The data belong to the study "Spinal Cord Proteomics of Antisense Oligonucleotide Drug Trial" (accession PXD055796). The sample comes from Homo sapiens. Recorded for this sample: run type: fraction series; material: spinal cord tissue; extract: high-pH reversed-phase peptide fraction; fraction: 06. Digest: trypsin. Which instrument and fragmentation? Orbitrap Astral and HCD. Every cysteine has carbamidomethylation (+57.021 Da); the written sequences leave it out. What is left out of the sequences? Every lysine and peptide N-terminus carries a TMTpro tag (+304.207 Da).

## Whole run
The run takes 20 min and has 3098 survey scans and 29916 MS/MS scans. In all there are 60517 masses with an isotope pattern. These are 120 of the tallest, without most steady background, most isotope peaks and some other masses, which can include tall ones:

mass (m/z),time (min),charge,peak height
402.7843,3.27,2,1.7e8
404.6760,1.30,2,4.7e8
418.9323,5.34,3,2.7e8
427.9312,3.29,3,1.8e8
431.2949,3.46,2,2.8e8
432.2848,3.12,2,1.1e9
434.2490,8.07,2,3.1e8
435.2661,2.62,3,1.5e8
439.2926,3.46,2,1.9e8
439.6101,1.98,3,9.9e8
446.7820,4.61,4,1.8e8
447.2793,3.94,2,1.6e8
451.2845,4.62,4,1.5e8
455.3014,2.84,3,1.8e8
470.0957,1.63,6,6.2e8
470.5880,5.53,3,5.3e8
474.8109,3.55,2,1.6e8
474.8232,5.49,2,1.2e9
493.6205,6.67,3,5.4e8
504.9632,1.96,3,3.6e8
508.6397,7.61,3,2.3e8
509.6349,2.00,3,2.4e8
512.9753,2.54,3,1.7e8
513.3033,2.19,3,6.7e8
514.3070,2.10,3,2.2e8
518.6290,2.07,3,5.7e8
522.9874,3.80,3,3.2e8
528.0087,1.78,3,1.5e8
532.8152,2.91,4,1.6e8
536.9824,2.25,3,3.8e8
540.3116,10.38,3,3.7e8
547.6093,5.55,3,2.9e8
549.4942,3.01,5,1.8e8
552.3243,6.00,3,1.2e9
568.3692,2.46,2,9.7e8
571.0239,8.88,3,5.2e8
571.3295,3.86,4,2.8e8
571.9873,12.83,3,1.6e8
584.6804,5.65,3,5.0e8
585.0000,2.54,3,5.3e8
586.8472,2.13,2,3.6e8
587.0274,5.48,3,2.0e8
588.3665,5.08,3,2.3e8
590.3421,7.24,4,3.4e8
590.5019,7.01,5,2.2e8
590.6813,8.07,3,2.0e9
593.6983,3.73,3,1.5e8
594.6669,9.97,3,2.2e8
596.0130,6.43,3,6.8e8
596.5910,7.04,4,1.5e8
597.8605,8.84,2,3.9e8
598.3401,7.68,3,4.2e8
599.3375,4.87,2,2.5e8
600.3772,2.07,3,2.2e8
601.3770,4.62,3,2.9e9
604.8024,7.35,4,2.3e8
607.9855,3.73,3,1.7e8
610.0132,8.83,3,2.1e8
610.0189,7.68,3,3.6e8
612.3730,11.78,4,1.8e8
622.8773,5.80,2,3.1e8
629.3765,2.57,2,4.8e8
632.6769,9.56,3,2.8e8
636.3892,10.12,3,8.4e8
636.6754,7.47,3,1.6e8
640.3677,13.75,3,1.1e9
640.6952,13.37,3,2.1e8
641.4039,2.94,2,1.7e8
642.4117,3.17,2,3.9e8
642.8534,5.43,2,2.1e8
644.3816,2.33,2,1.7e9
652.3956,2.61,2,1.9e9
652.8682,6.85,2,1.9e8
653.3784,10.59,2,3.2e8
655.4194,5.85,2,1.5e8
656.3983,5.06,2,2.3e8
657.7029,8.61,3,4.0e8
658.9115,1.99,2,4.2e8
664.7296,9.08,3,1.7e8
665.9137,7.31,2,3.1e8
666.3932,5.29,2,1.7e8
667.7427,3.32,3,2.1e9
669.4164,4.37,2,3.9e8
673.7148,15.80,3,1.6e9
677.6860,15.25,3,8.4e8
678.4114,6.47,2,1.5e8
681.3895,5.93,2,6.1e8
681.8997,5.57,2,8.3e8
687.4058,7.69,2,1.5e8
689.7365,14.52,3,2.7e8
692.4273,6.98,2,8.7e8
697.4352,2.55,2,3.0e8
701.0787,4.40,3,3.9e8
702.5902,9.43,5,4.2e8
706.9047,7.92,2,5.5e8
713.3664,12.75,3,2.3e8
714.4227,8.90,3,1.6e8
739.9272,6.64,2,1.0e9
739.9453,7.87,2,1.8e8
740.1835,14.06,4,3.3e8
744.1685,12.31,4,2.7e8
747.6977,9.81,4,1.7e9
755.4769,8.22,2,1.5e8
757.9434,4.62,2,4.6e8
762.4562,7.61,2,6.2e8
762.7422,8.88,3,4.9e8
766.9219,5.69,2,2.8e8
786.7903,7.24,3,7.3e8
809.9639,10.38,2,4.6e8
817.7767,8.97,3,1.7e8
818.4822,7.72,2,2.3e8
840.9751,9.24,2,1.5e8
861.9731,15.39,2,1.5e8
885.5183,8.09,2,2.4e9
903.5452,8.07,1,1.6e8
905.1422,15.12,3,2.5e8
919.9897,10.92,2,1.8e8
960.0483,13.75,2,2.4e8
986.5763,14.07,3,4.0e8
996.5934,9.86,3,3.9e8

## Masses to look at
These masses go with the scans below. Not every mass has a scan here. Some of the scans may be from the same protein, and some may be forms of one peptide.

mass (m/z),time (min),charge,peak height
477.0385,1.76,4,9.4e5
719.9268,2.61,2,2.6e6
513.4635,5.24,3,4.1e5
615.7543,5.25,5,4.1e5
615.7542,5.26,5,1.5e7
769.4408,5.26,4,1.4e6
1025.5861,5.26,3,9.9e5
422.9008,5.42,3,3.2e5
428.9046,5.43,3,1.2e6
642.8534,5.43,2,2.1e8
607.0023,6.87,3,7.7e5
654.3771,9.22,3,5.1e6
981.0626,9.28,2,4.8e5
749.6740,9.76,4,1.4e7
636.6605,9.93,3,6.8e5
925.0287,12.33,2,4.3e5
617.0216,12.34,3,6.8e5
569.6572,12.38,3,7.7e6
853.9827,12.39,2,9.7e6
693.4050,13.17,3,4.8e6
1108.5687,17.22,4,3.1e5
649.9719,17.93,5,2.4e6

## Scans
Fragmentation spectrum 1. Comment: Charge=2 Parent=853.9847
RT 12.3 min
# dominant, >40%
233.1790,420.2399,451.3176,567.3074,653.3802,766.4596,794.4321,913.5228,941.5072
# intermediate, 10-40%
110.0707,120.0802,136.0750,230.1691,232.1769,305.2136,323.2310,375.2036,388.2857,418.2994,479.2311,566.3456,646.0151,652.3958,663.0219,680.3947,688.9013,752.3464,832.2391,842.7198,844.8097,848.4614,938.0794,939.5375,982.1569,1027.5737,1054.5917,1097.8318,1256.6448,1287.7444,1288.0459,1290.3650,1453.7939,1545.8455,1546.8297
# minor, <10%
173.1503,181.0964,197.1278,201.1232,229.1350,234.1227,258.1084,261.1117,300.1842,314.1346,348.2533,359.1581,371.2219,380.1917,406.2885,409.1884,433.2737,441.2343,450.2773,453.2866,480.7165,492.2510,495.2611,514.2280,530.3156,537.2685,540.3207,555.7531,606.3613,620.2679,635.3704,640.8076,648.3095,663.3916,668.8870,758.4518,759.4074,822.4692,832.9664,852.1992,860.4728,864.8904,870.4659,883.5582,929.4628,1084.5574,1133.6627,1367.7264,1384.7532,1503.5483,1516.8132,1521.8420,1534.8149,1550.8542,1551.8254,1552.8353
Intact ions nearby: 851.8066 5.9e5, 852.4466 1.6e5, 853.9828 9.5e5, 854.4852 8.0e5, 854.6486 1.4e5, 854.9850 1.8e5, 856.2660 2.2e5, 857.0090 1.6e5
Fragment annotation:
451.32 → y1 +K
566.35 → y2 +D
653.38 → y3 +S
766.46 → y4 +I
913.52 → y5 +F
1027.57 → y6 +N
1287.74 → y8 +FI
420.24 → b1 +D
567.31 → b2 +F
680.39 → b3 +I
794.43 → b4 +N
941.51 → b5 +F
1054.59 → b6 +I
1256.64 → b8 +SD
635.37 → y3-H2O
652.40 → a3
201.12 → int(IS)
375.20 → int(FIN)
120.08 → Imm-F
305.21 → tag ion
Potential peptides:
  DFINFISDK (99%)
From: Thioredoxin-related transmembrane protein 1 (TMX1, Q9H3N1)

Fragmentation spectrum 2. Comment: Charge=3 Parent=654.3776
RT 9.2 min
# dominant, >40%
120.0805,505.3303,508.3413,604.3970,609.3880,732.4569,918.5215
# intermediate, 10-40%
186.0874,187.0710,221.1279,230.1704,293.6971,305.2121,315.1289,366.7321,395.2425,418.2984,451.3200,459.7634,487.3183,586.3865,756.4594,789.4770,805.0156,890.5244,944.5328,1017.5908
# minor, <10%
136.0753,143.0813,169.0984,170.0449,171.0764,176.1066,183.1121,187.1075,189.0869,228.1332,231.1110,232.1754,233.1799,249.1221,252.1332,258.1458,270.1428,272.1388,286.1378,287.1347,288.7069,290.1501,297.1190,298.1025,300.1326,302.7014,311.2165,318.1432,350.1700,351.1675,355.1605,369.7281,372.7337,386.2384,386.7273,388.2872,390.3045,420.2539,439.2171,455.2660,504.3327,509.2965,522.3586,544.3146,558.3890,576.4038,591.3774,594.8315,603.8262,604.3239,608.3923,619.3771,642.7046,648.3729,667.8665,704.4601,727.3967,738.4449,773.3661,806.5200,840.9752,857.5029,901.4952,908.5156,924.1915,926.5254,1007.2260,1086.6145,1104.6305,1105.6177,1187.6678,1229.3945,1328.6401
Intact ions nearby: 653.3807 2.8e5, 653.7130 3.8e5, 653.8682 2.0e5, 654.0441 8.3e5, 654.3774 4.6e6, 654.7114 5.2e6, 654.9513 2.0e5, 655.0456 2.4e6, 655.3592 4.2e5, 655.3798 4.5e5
Fragment annotation:
451.32 → y1 +K
508.34 → y2 +G
609.39 → y3 +T
756.46 → y4 +F
857.50 → y5 +T
944.53 → y6 +S
418.30 → b1 +L
505.33 → b2 +S
604.40 → b3 +V
732.46 → b4 +Q
789.48 → b5 +G
918.52 → b6 +E
1017.59 → b7 +V
1104.63 → b8 +S
591.38 → y3-H2O
738.44 → y4-H2O
369.73 → y4-H2O++
420.25 → y5-H2O++
926.53 → y6-H2O
487.32 → b2-H2O
586.39 → b3-H2O
901.50 → b6-NH3
1086.61 → b8-H2O
1187.67 → b9-H2O
390.30 → a1
576.40 → a3
704.46 → a4
890.52 → a6
648.37 → parent-H2O+++
169.10 → int(SV-H2O)
171.08 → int(ST-H2O)
186.09 → int(QG)
187.07 → int(GE)
187.11 → int(SV)
189.09 → int(ST)
221.13 → int(TF-CO)
228.13 → int(VQ)
231.11 → int(TF-H2O)
249.12 → int(TF)
286.14 → int(GEV)
297.12 → int(QGE-H2O)
315.13 → int(QGE)
350.17 → int(TFT)
120.08 → Imm-F
305.21 → tag ion
Potential peptides:
  LSVQGEVSTFTGK (99%)
From: Malectin (MLEC, Q14165)

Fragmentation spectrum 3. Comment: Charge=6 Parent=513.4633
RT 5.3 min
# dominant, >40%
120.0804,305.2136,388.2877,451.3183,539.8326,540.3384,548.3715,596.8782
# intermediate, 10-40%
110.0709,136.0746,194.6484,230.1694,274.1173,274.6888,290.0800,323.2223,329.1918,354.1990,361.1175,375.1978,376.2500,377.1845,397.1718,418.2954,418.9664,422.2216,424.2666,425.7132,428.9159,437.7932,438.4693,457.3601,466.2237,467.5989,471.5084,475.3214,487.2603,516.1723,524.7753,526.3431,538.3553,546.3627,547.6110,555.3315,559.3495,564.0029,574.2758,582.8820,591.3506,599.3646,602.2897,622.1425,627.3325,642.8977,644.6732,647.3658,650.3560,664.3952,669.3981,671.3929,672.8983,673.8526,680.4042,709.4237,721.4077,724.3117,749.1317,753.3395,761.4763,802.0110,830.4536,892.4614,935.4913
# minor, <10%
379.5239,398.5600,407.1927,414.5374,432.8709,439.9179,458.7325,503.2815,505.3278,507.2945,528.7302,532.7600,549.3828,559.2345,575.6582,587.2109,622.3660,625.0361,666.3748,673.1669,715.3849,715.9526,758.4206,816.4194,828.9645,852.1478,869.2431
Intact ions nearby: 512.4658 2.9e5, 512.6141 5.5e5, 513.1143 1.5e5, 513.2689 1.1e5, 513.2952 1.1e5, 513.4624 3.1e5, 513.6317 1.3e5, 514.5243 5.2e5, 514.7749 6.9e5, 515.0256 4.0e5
Fragment annotation:
451.32 → y1 +K
548.37 → y2 +P
274.69 → y2++
599.36 → y5++ +CGK
376.25 → b1 +A
475.32 → b2 +V
647.37 → b4 +GD
540.34 → b5++ +K
596.88 → b6++ +L
361.12 → int(CEA)
516.17 → int(PECE)
587.21 → int(PECEA)
650.36 → int(CGK)
305.21 → tag ion
Potential peptides:
  AVGDKLPECEAVCGKPK isolated at M+1 (99%)
From: Haptoglobin (HP, P00738) (or a close relative)

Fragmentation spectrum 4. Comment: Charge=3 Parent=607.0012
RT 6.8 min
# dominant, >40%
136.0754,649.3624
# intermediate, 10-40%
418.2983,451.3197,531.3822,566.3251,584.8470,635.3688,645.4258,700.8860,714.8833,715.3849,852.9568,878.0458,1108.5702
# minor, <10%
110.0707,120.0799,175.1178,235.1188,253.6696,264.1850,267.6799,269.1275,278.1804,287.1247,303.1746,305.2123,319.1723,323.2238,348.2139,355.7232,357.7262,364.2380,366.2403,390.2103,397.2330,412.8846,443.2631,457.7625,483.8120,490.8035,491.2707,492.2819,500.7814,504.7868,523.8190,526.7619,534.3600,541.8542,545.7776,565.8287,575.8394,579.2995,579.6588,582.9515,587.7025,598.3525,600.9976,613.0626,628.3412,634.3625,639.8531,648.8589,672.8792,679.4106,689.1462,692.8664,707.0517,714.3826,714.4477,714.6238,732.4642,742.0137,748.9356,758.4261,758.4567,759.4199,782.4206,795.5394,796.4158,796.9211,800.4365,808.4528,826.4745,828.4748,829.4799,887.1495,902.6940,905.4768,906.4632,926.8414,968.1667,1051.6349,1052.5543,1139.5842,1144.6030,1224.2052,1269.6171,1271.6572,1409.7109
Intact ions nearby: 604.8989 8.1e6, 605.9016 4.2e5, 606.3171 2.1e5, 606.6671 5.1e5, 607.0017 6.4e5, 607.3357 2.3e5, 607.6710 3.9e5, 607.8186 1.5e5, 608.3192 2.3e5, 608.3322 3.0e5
Fragment annotation:
451.32 → y1 +K
598.35 → y2 +M[Oxidation]
826.47 → y4 +DL
418.30 → b1 +I
531.38 → b2 +L
645.43 → b3 +N
732.46 → b4 +S
1108.57 → b7 +CTD
534.36 → y2-CH4SO
808.45 → y4-H2O
714.45 → b4-H2O
601.00 → parent-H2O+++
305.21 → tag ion
Potential peptides:
  ILNSCTDLM[Oxidation]K (99%)
From: Huntingtin-interacting protein 1-related protein (HIP1R, O75146)

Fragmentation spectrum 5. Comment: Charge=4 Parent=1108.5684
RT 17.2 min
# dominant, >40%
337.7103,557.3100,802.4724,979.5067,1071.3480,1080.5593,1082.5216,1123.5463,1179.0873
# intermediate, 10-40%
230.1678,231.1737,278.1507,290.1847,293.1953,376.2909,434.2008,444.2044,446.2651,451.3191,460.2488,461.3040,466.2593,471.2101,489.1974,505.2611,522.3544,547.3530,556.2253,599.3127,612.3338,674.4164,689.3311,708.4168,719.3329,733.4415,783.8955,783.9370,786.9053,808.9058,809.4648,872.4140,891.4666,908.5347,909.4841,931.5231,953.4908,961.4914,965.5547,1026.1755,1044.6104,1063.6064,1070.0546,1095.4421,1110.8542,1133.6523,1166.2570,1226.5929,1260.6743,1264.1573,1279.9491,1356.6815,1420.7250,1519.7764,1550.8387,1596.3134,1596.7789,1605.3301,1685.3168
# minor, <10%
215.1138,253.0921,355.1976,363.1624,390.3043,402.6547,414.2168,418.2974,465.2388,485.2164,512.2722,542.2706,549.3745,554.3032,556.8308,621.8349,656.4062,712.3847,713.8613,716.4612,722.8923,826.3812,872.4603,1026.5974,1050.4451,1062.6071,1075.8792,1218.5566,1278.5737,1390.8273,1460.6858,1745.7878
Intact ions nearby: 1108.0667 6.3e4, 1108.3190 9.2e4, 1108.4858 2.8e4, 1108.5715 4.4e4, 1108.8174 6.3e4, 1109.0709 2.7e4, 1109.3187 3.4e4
Fragment annotation:
451.32 → y1 +K
522.35 → y2 +A
708.42 → y4 +DA
809.46 → y5 +T
908.53 → y6 +V
965.55 → y7 +G
1062.61 → y8 +P
1356.68 → y22++
1420.73 → y23++ +Q
461.30 → b2 +VG
674.42 → b4 +NV
802.47 → b5 +Q
931.52 → b6 +E
1044.61 → b7 +L
1260.67 → b9 +SE
656.41 → b4-H2O
1026.60 → b7-H2O
376.29 → a1
547.35 → a3
355.20 → int(PGVT)
444.20 → int(SEQV)
1063.61 → y8 isotope
Potential peptides:
  VGNVQELSELSEQVLETLHDAMHETLCPGVTDAAK isolated at M+2 (90%)
From: Collagen alpha-3(VI) chain (COL6A3, P12111)

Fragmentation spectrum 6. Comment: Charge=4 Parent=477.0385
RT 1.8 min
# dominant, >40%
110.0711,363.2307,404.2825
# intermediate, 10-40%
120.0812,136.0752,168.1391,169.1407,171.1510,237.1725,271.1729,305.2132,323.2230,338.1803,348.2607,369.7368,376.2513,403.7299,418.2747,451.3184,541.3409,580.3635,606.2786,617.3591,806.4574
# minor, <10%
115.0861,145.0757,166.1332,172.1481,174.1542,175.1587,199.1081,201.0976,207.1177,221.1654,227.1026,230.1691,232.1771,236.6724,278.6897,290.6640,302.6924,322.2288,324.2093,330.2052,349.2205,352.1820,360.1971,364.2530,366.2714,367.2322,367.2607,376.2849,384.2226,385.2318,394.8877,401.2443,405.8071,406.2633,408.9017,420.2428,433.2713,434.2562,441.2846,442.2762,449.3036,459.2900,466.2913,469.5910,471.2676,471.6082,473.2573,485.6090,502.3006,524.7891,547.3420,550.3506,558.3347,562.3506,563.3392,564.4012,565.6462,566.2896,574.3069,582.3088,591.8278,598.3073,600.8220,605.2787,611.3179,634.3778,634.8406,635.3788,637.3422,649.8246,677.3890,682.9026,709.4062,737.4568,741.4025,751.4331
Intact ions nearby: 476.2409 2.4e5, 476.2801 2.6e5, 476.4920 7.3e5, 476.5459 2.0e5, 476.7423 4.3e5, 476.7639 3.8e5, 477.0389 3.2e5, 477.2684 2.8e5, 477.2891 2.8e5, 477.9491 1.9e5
Fragment annotation: no ion series assigned
Potential peptides: no peptide assigned

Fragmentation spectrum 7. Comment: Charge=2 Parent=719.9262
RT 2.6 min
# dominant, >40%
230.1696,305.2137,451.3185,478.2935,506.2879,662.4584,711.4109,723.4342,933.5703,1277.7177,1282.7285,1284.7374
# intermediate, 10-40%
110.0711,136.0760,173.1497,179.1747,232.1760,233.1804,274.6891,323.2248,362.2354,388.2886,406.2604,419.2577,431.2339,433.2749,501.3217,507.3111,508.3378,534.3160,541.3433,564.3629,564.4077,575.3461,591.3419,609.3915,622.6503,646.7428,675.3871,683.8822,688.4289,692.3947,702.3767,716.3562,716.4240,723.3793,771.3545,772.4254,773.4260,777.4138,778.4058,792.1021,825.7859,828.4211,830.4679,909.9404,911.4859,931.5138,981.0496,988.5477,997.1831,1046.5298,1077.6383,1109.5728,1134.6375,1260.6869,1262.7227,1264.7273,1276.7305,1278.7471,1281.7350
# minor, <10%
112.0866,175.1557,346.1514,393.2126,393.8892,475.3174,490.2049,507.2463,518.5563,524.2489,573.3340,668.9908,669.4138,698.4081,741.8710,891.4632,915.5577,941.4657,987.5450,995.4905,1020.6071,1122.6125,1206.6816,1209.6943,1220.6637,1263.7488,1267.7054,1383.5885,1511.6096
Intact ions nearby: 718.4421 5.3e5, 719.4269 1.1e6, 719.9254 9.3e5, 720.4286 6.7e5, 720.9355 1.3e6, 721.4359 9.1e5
Fragment annotation:
451.32 → y1 +K
508.34 → y2 +G
609.39 → y3 +T
723.43 → y4 +N
933.57 → y6 +PL
1020.61 → y7 +S
1077.64 → y8 +G
362.24 → b1 +G
419.26 → b2 +G
506.29 → b3 +S
716.42 → b5 +PL
830.47 → b6 +N
931.51 → b7 +T
988.55 → b8 +G
915.56 → y6-H2O
698.41 → b5-H2O
478.29 → a3
688.43 → a5
711.41 → parent-NH3++
305.21 → tag ion
Potential peptides:
  GGSPLNTGK (99%)
From: Collagen alpha-3(VI) chain (COL6A3, P12111)

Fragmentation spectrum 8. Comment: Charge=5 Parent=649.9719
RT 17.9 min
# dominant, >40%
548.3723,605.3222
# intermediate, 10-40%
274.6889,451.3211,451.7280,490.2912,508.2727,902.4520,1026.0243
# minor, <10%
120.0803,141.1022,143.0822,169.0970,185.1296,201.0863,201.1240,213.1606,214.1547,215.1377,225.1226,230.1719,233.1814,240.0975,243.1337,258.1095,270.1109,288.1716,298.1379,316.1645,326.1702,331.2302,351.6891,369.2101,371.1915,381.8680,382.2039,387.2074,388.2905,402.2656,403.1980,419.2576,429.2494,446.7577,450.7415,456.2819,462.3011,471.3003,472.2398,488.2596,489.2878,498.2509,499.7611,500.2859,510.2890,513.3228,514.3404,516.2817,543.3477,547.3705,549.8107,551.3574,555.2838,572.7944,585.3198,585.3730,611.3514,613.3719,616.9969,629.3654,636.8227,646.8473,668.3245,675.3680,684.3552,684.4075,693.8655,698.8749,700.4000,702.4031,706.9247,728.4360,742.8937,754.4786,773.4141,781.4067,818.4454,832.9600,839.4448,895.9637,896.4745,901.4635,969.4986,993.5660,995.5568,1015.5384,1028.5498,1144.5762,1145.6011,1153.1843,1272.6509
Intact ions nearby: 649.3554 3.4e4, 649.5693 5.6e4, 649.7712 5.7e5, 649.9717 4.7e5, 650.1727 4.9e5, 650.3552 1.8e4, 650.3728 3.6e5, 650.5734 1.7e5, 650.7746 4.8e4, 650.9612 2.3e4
Fragment annotation:
451.32 → y1 +K
548.37 → y2 +P
274.69 → y2++
331.23 → y3++ +L
419.26 → b1 +N
490.29 → b2 +A
605.32 → b3 +D
773.41 → b5 +PA
902.45 → b6 +E
1015.54 → b7 +L
1144.58 → b8 +E
1272.65 → b9 +Q
684.36 → b4-H2O
462.30 → a2
141.10 → int(PA-CO)
143.08 → int(AA)
169.10 → int(PA)
185.13 → int(LA)
201.09 → int(AE)
201.12 → int(LS)
213.16 → int(IV)
215.14 → int(EL-CO)
225.12 → int(EL-H2O)
240.10 → int(EQ-H2O)
243.13 → int(EL)
258.11 → int(EQ)
298.14 → int(PAE)
316.16 → int(PAF)
369.21 → int(LSPA)
371.19 → int(LEQ)
403.20 → int(SPAF)
429.25 → int(PAFI)
613.37 → int(PAFILA)
668.32 → int(PAELEQ)
120.08 → Imm-F
Potential peptides:
  NADPAELEQIVLSPAFILAAESLPK isolated at M+1 (90%)
From: Collagen alpha-3(VI) chain (COL6A3, P12111)

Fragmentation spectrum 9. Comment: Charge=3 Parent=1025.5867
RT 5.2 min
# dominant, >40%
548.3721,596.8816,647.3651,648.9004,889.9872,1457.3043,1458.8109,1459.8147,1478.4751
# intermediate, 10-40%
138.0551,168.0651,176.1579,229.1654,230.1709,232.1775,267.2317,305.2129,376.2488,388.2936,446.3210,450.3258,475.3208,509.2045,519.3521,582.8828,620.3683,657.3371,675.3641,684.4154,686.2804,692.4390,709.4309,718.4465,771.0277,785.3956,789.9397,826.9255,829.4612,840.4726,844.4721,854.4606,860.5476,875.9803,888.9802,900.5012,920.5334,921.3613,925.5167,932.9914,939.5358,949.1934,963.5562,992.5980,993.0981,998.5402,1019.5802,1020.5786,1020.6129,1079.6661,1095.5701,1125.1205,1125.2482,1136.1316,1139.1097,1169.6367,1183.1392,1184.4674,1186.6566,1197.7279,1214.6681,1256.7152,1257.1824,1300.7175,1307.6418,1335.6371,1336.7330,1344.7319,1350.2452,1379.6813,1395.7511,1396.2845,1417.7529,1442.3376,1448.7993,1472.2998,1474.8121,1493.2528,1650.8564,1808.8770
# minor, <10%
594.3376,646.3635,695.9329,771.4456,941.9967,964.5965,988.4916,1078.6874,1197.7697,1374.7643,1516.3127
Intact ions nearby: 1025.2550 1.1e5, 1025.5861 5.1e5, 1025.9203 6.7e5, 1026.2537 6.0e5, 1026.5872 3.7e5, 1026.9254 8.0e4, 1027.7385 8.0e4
Fragment annotation:
548.37 → y2 +PK
519.35 → y4++ +GK
1197.73 → y5 +C
648.90 → y6++ +V
684.42 → y7++ +A
942.00 → y11++
998.54 → y12++ +L
1300.72 → y15++ +GDK
1350.25 → y16++ +V
900.50 → y16+++
376.25 → b1 +A
475.32 → b2 +V
647.37 → b4 +GD
1079.67 → b5 +K
596.88 → b6++ +L
789.94 → b9++ +PEC
854.46 → b10++ +E
889.99 → b11++ +A
932.99 → y11-H2O++
1019.58 → parent-H2O+++
686.28 → int(PECEAV)
305.21 → tag ion
Potential peptides:
  AVGDKLPECEAVCGKPK (99%)
From: Haptoglobin (HP, P00738) (or a close relative)

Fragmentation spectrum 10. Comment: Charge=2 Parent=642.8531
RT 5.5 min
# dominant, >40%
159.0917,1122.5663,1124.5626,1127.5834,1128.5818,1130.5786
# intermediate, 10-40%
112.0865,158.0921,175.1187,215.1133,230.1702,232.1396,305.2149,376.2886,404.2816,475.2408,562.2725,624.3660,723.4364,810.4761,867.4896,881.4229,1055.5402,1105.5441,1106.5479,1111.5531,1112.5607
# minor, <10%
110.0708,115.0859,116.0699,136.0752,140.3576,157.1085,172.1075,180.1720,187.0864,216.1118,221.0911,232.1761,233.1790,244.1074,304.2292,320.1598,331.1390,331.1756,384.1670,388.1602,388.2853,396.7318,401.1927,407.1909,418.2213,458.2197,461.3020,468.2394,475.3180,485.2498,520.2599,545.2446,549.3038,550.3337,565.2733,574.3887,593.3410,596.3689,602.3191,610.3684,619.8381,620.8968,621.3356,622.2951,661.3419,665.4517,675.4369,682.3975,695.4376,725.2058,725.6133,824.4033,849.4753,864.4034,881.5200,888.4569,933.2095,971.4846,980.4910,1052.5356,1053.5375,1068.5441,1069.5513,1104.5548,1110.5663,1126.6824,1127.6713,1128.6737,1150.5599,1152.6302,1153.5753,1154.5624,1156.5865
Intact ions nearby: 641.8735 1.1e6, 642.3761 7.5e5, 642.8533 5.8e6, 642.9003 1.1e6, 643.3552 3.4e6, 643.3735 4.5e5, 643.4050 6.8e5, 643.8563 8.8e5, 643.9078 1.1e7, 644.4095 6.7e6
Fragment annotation:
175.12 → y1 +R
232.14 → y2 +G
418.22 → y3 +W
475.24 → y4 +G
562.27 → y5 +S
661.34 → y6 +V
331.18 → y6++
824.40 → y7 +Y
881.42 → y8 +G
404.28 → b1 +V
461.30 → b2 +G
624.37 → b3 +Y
723.44 → b4 +V
810.48 → b5 +S
867.49 → b6 +G
157.11 → y1-H2O
158.09 → y1-NH3
215.11 → y2-NH3
401.19 → y3-NH3
458.22 → y4-NH3
545.24 → y5-NH3
864.40 → y8-NH3
849.48 → b6-H2O
376.29 → a1
596.37 → a3
695.44 → a4
320.16 → int(GYV)
331.14 → int(SGW)
388.16 → int(SGWG)
407.19 → int(GYVS)
112.09 → Imm-R-NH3
136.08 → Imm-Y
159.09 → Imm-W
305.21 → tag ion
Potential peptides:
  VGYVSGWGR (99%)
From: Haptoglobin (HP, P00738)

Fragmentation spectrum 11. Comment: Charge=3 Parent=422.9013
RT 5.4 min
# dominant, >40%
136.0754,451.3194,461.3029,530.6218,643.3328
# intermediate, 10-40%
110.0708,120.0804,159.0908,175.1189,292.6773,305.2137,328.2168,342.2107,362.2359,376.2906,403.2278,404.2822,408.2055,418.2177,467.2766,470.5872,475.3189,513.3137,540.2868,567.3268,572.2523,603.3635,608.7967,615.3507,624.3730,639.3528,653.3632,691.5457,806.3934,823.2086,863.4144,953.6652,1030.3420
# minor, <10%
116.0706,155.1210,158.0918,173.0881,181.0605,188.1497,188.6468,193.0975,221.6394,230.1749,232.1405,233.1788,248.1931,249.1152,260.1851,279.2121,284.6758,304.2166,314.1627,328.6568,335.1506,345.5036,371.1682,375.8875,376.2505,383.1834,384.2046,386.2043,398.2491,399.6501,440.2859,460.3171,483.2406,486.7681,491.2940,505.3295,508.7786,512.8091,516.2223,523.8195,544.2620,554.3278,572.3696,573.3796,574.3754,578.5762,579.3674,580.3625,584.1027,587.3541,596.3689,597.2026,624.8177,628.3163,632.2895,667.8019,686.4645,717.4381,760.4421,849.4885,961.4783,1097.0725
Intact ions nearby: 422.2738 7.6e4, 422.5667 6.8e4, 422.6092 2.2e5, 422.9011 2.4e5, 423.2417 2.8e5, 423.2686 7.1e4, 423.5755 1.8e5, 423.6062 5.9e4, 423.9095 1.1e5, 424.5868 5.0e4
Compared with scan 10, the neutral mass is about 18.01 Da lighter. Shared peaks include that scan's b1, b2, b3, y1, y2 and y3. Shifted by that mass: that scan's y5 to 544.26, y6 to 643.33, y7 to 806.39, y8 to 863.41.
Fragment annotation:
175.12 → y1 +R
232.14 → y2 +G
418.22 → y3 +W
544.26 → y5 +S[Dehydrated]G
643.33 → y6 +V
806.39 → y7 +Y
863.41 → y8 +G
404.28 → b1 +V
461.30 → b2 +G
624.37 → b3 +Y
158.09 → y1-NH3
376.29 → a1
596.37 → a3
136.08 → Imm-Y
159.09 → Imm-W
305.21 → tag ion
Potential peptides:
  VGYVS[Dehydrated]GWGR (85%)
  something else (15%)
From: Haptoglobin (HP, P00738)

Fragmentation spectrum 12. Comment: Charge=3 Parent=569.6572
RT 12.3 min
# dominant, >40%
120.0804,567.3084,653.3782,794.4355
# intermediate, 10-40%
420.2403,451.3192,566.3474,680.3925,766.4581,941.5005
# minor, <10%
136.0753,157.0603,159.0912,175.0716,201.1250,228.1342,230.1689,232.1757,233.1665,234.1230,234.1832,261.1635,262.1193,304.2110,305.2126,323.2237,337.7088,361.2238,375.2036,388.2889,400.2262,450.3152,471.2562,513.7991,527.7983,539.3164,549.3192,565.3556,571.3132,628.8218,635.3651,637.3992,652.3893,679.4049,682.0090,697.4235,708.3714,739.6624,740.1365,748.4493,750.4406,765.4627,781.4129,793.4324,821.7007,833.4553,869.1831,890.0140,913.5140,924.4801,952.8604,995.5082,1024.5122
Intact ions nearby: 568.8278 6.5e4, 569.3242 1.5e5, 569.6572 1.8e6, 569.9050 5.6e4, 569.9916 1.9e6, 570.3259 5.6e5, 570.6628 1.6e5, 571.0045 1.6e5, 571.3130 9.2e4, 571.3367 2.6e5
The same neutral mass as scan 1, at another charge and at about the same time. The peaks in common include scan 1's b2, b3, b4, b5, y1, y2, y3 and y4.
Fragment annotation:
451.32 → y1 +K
566.35 → y2 +D
653.38 → y3 +S
766.46 → y4 +I
420.24 → b1 +D
567.31 → b2 +F
680.39 → b3 +I
794.44 → b4 +N
941.50 → b5 +F
549.32 → y2-NH3
635.37 → y3-H2O
748.45 → y4-H2O
924.48 → b5-NH3
539.32 → a2
913.51 → a5
201.13 → int(IS)
228.13 → int(IN)
234.12 → int(NF-CO)
262.12 → int(NF)
375.20 → int(FIN)
120.08 → Imm-F
305.21 → tag ion
Potential peptides:
  DFINFISDK (99%)
From: Thioredoxin-related transmembrane protein 1 (TMX1, Q9H3N1)

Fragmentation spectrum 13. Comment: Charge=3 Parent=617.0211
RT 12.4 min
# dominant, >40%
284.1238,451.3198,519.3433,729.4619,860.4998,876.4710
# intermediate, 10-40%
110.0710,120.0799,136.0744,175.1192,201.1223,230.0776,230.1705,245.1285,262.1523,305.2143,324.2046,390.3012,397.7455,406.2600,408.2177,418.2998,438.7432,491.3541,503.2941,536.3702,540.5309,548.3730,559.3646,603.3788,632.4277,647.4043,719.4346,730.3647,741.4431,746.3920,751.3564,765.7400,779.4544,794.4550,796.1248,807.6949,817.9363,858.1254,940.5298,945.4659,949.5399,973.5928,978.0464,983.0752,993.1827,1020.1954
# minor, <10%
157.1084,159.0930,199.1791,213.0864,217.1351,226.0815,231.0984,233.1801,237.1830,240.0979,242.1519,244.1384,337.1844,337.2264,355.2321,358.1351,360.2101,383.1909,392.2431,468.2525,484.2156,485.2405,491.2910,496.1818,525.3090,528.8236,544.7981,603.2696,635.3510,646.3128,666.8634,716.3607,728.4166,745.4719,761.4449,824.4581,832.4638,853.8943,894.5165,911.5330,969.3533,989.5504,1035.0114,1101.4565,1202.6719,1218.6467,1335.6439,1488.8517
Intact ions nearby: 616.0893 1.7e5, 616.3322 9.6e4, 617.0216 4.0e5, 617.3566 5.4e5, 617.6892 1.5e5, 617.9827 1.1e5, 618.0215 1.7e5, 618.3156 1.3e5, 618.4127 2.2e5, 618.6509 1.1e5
Fragment annotation:
175.12 → y1 +R
262.15 → y2 +S
503.29 → y4 +QL
729.46 → y6 +LL
860.50 → y7 +M
973.59 → y8 +I
1202.67 → y10 +ND
406.26 → b1 +T
519.34 → b2 +I
647.40 → b3 +Q
761.44 → b4 +N
876.47 → b5 +D
989.55 → b6 +I
157.11 → y1-H2O
244.14 → y2-H2O
245.13 → y2-NH3
491.35 → a2
355.23 → int(LLQ)
358.14 → int(QND)
305.21 → tag ion
Potential peptides:
  TIQNDIMLLQLSR (99%)
From: Cathepsin G (CTSG, P08311)

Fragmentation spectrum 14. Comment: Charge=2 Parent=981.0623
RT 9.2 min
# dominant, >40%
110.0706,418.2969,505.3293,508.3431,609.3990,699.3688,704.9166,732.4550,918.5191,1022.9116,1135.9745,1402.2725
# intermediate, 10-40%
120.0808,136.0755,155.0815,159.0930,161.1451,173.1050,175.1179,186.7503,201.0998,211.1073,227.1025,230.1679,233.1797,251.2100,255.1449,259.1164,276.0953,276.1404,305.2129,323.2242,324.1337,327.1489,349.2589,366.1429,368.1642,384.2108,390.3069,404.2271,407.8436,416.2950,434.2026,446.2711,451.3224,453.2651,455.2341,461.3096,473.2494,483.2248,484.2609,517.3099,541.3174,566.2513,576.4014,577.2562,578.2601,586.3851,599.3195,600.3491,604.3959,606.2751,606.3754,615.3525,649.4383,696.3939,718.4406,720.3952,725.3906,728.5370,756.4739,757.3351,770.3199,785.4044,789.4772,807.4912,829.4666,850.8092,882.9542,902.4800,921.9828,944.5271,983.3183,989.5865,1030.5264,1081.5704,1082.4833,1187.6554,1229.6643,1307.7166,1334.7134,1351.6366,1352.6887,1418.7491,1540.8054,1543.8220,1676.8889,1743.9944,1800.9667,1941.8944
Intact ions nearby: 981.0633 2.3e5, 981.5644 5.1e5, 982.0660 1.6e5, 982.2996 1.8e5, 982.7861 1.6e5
The same neutral mass as scan 2, at another charge and at about the same time. Recurring here: that scan's b2, b3, b4, b5, b6, y1, y2 and y6.
Fragment annotation:
451.32 → y1 +K
508.34 → y2 +G
944.53 → y6
1229.66 → y9 +GEV
1543.82 → y12 +SVQ
418.30 → b1 +L
505.33 → b2 +S
604.40 → b3 +V
732.46 → b4 +Q
789.48 → b5 +G
918.52 → b6 +E
586.39 → b3-H2O
1187.66 → b9-H2O
1334.71 → b10-H2O
390.31 → a1
576.40 → a3
120.08 → Imm-F
305.21 → tag ion
Potential peptides:
  LSVQGEVSTFTGK (99%)
From: Malectin (MLEC, Q14165)

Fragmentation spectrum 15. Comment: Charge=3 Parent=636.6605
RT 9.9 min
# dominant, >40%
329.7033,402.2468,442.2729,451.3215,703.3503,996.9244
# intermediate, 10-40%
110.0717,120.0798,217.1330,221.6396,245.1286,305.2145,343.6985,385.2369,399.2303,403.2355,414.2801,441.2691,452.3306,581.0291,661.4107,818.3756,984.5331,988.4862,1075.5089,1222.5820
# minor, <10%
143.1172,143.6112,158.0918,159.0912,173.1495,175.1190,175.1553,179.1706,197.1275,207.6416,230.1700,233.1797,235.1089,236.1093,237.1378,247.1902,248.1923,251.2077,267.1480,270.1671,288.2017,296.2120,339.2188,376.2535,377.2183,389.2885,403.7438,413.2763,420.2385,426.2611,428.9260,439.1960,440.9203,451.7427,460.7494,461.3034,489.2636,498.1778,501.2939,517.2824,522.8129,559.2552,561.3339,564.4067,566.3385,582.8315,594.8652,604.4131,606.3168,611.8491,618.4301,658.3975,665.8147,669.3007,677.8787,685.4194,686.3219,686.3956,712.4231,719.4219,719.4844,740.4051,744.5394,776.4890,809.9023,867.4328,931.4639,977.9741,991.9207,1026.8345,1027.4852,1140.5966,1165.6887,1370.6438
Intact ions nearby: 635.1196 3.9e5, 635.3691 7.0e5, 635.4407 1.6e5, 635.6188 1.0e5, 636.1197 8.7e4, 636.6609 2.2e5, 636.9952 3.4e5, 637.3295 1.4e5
Fragment annotation:
175.12 → y1 +R
288.20 → y2 +I
402.25 → y3 +N
703.35 → y5 +WD
818.38 → y6 +D
931.46 → y7 +I
988.49 → y8 +G
1075.51 → y9 +S
1222.58 → y10 +F
442.27 → b1 +H
221.64 → b1++
270.17 → b2++ +P
686.40 → b3 +F
343.70 → b3++
460.75 → b5++ +FS
489.26 → b6++ +G
867.43 → b12++
158.09 → y1-NH3
686.32 → y5-NH3
451.74 → b5-H2O++
414.28 → a1
658.40 → a3
217.13 → int(PF-CO)
235.11 → int(FS)
245.13 → int(PF)
439.20 → int(FFSG)
110.07 → Imm-H
120.08 → Imm-F
159.09 → Imm-W
305.21 → tag ion
Potential peptides:
  HPFFSGIDWDNIR (99%)
From: Serine/threonine-protein kinase MRCK alpha (CDC42BPA, Q5VT25)

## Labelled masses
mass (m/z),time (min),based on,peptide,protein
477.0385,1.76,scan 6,unlabelled,-
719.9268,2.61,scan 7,GGSPLNTGK,COL6A3
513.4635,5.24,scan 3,AVGDKLPECEAVCGKPK isolated at M+1,HP (or a close relative)
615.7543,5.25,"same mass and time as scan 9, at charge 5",AVGDKLPECEAVCGKPK,HP (or a close relative)
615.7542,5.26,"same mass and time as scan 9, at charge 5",AVGDKLPECEAVCGKPK,HP (or a close relative)
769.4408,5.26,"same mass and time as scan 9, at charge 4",AVGDKLPECEAVCGKPK,HP (or a close relative)
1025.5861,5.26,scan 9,AVGDKLPECEAVCGKPK,HP (or a close relative)
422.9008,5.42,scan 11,VGYVS[Dehydrated]GWGR,HP
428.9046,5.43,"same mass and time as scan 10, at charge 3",VGYVSGWGR,HP
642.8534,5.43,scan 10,VGYVSGWGR,HP
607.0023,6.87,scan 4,ILNSCTDLM[Oxidation]K,HIP1R
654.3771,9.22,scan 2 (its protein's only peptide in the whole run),LSVQGEVSTFTGK,MLEC (rests on one peptide)
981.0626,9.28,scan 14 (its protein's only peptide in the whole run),LSVQGEVSTFTGK,MLEC (rests on one peptide)
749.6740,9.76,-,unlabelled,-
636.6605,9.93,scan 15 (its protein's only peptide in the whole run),HPFFSGIDWDNIR,CDC42BPA (rests on one peptide)
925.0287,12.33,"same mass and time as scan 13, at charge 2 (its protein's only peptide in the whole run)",TIQNDIMLLQLSR,CTSG (rests on one peptide)
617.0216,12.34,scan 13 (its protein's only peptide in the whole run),TIQNDIMLLQLSR,CTSG (rests on one peptide)
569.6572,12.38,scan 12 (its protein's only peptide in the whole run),DFINFISDK,TMX1 (rests on one peptide)
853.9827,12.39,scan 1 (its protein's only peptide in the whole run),DFINFISDK,TMX1 (rests on one peptide)
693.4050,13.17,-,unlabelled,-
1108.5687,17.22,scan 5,VGNVQELSELSEQVLETLHDAMHETLCPGVTDAAK isolated at M+2,COL6A3
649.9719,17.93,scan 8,NADPAELEQIVLSPAFILAAESLPK isolated at M+1,COL6A3

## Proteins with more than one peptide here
- Scans 3, 9, 10 and 11: 2 peptides of Haptoglobin (HP, P00738). These scans cover residues 137-153 and 278-286 of its 406 residues. 1 of the peptides could also come from a close relative.
- Scans 5, 7 and 8: 3 peptides of Collagen alpha-3(VI) chain (COL6A3, P12111). These scans cover residues 977-1001, 1510-1518 and 1799-1833 of its 3177 residues.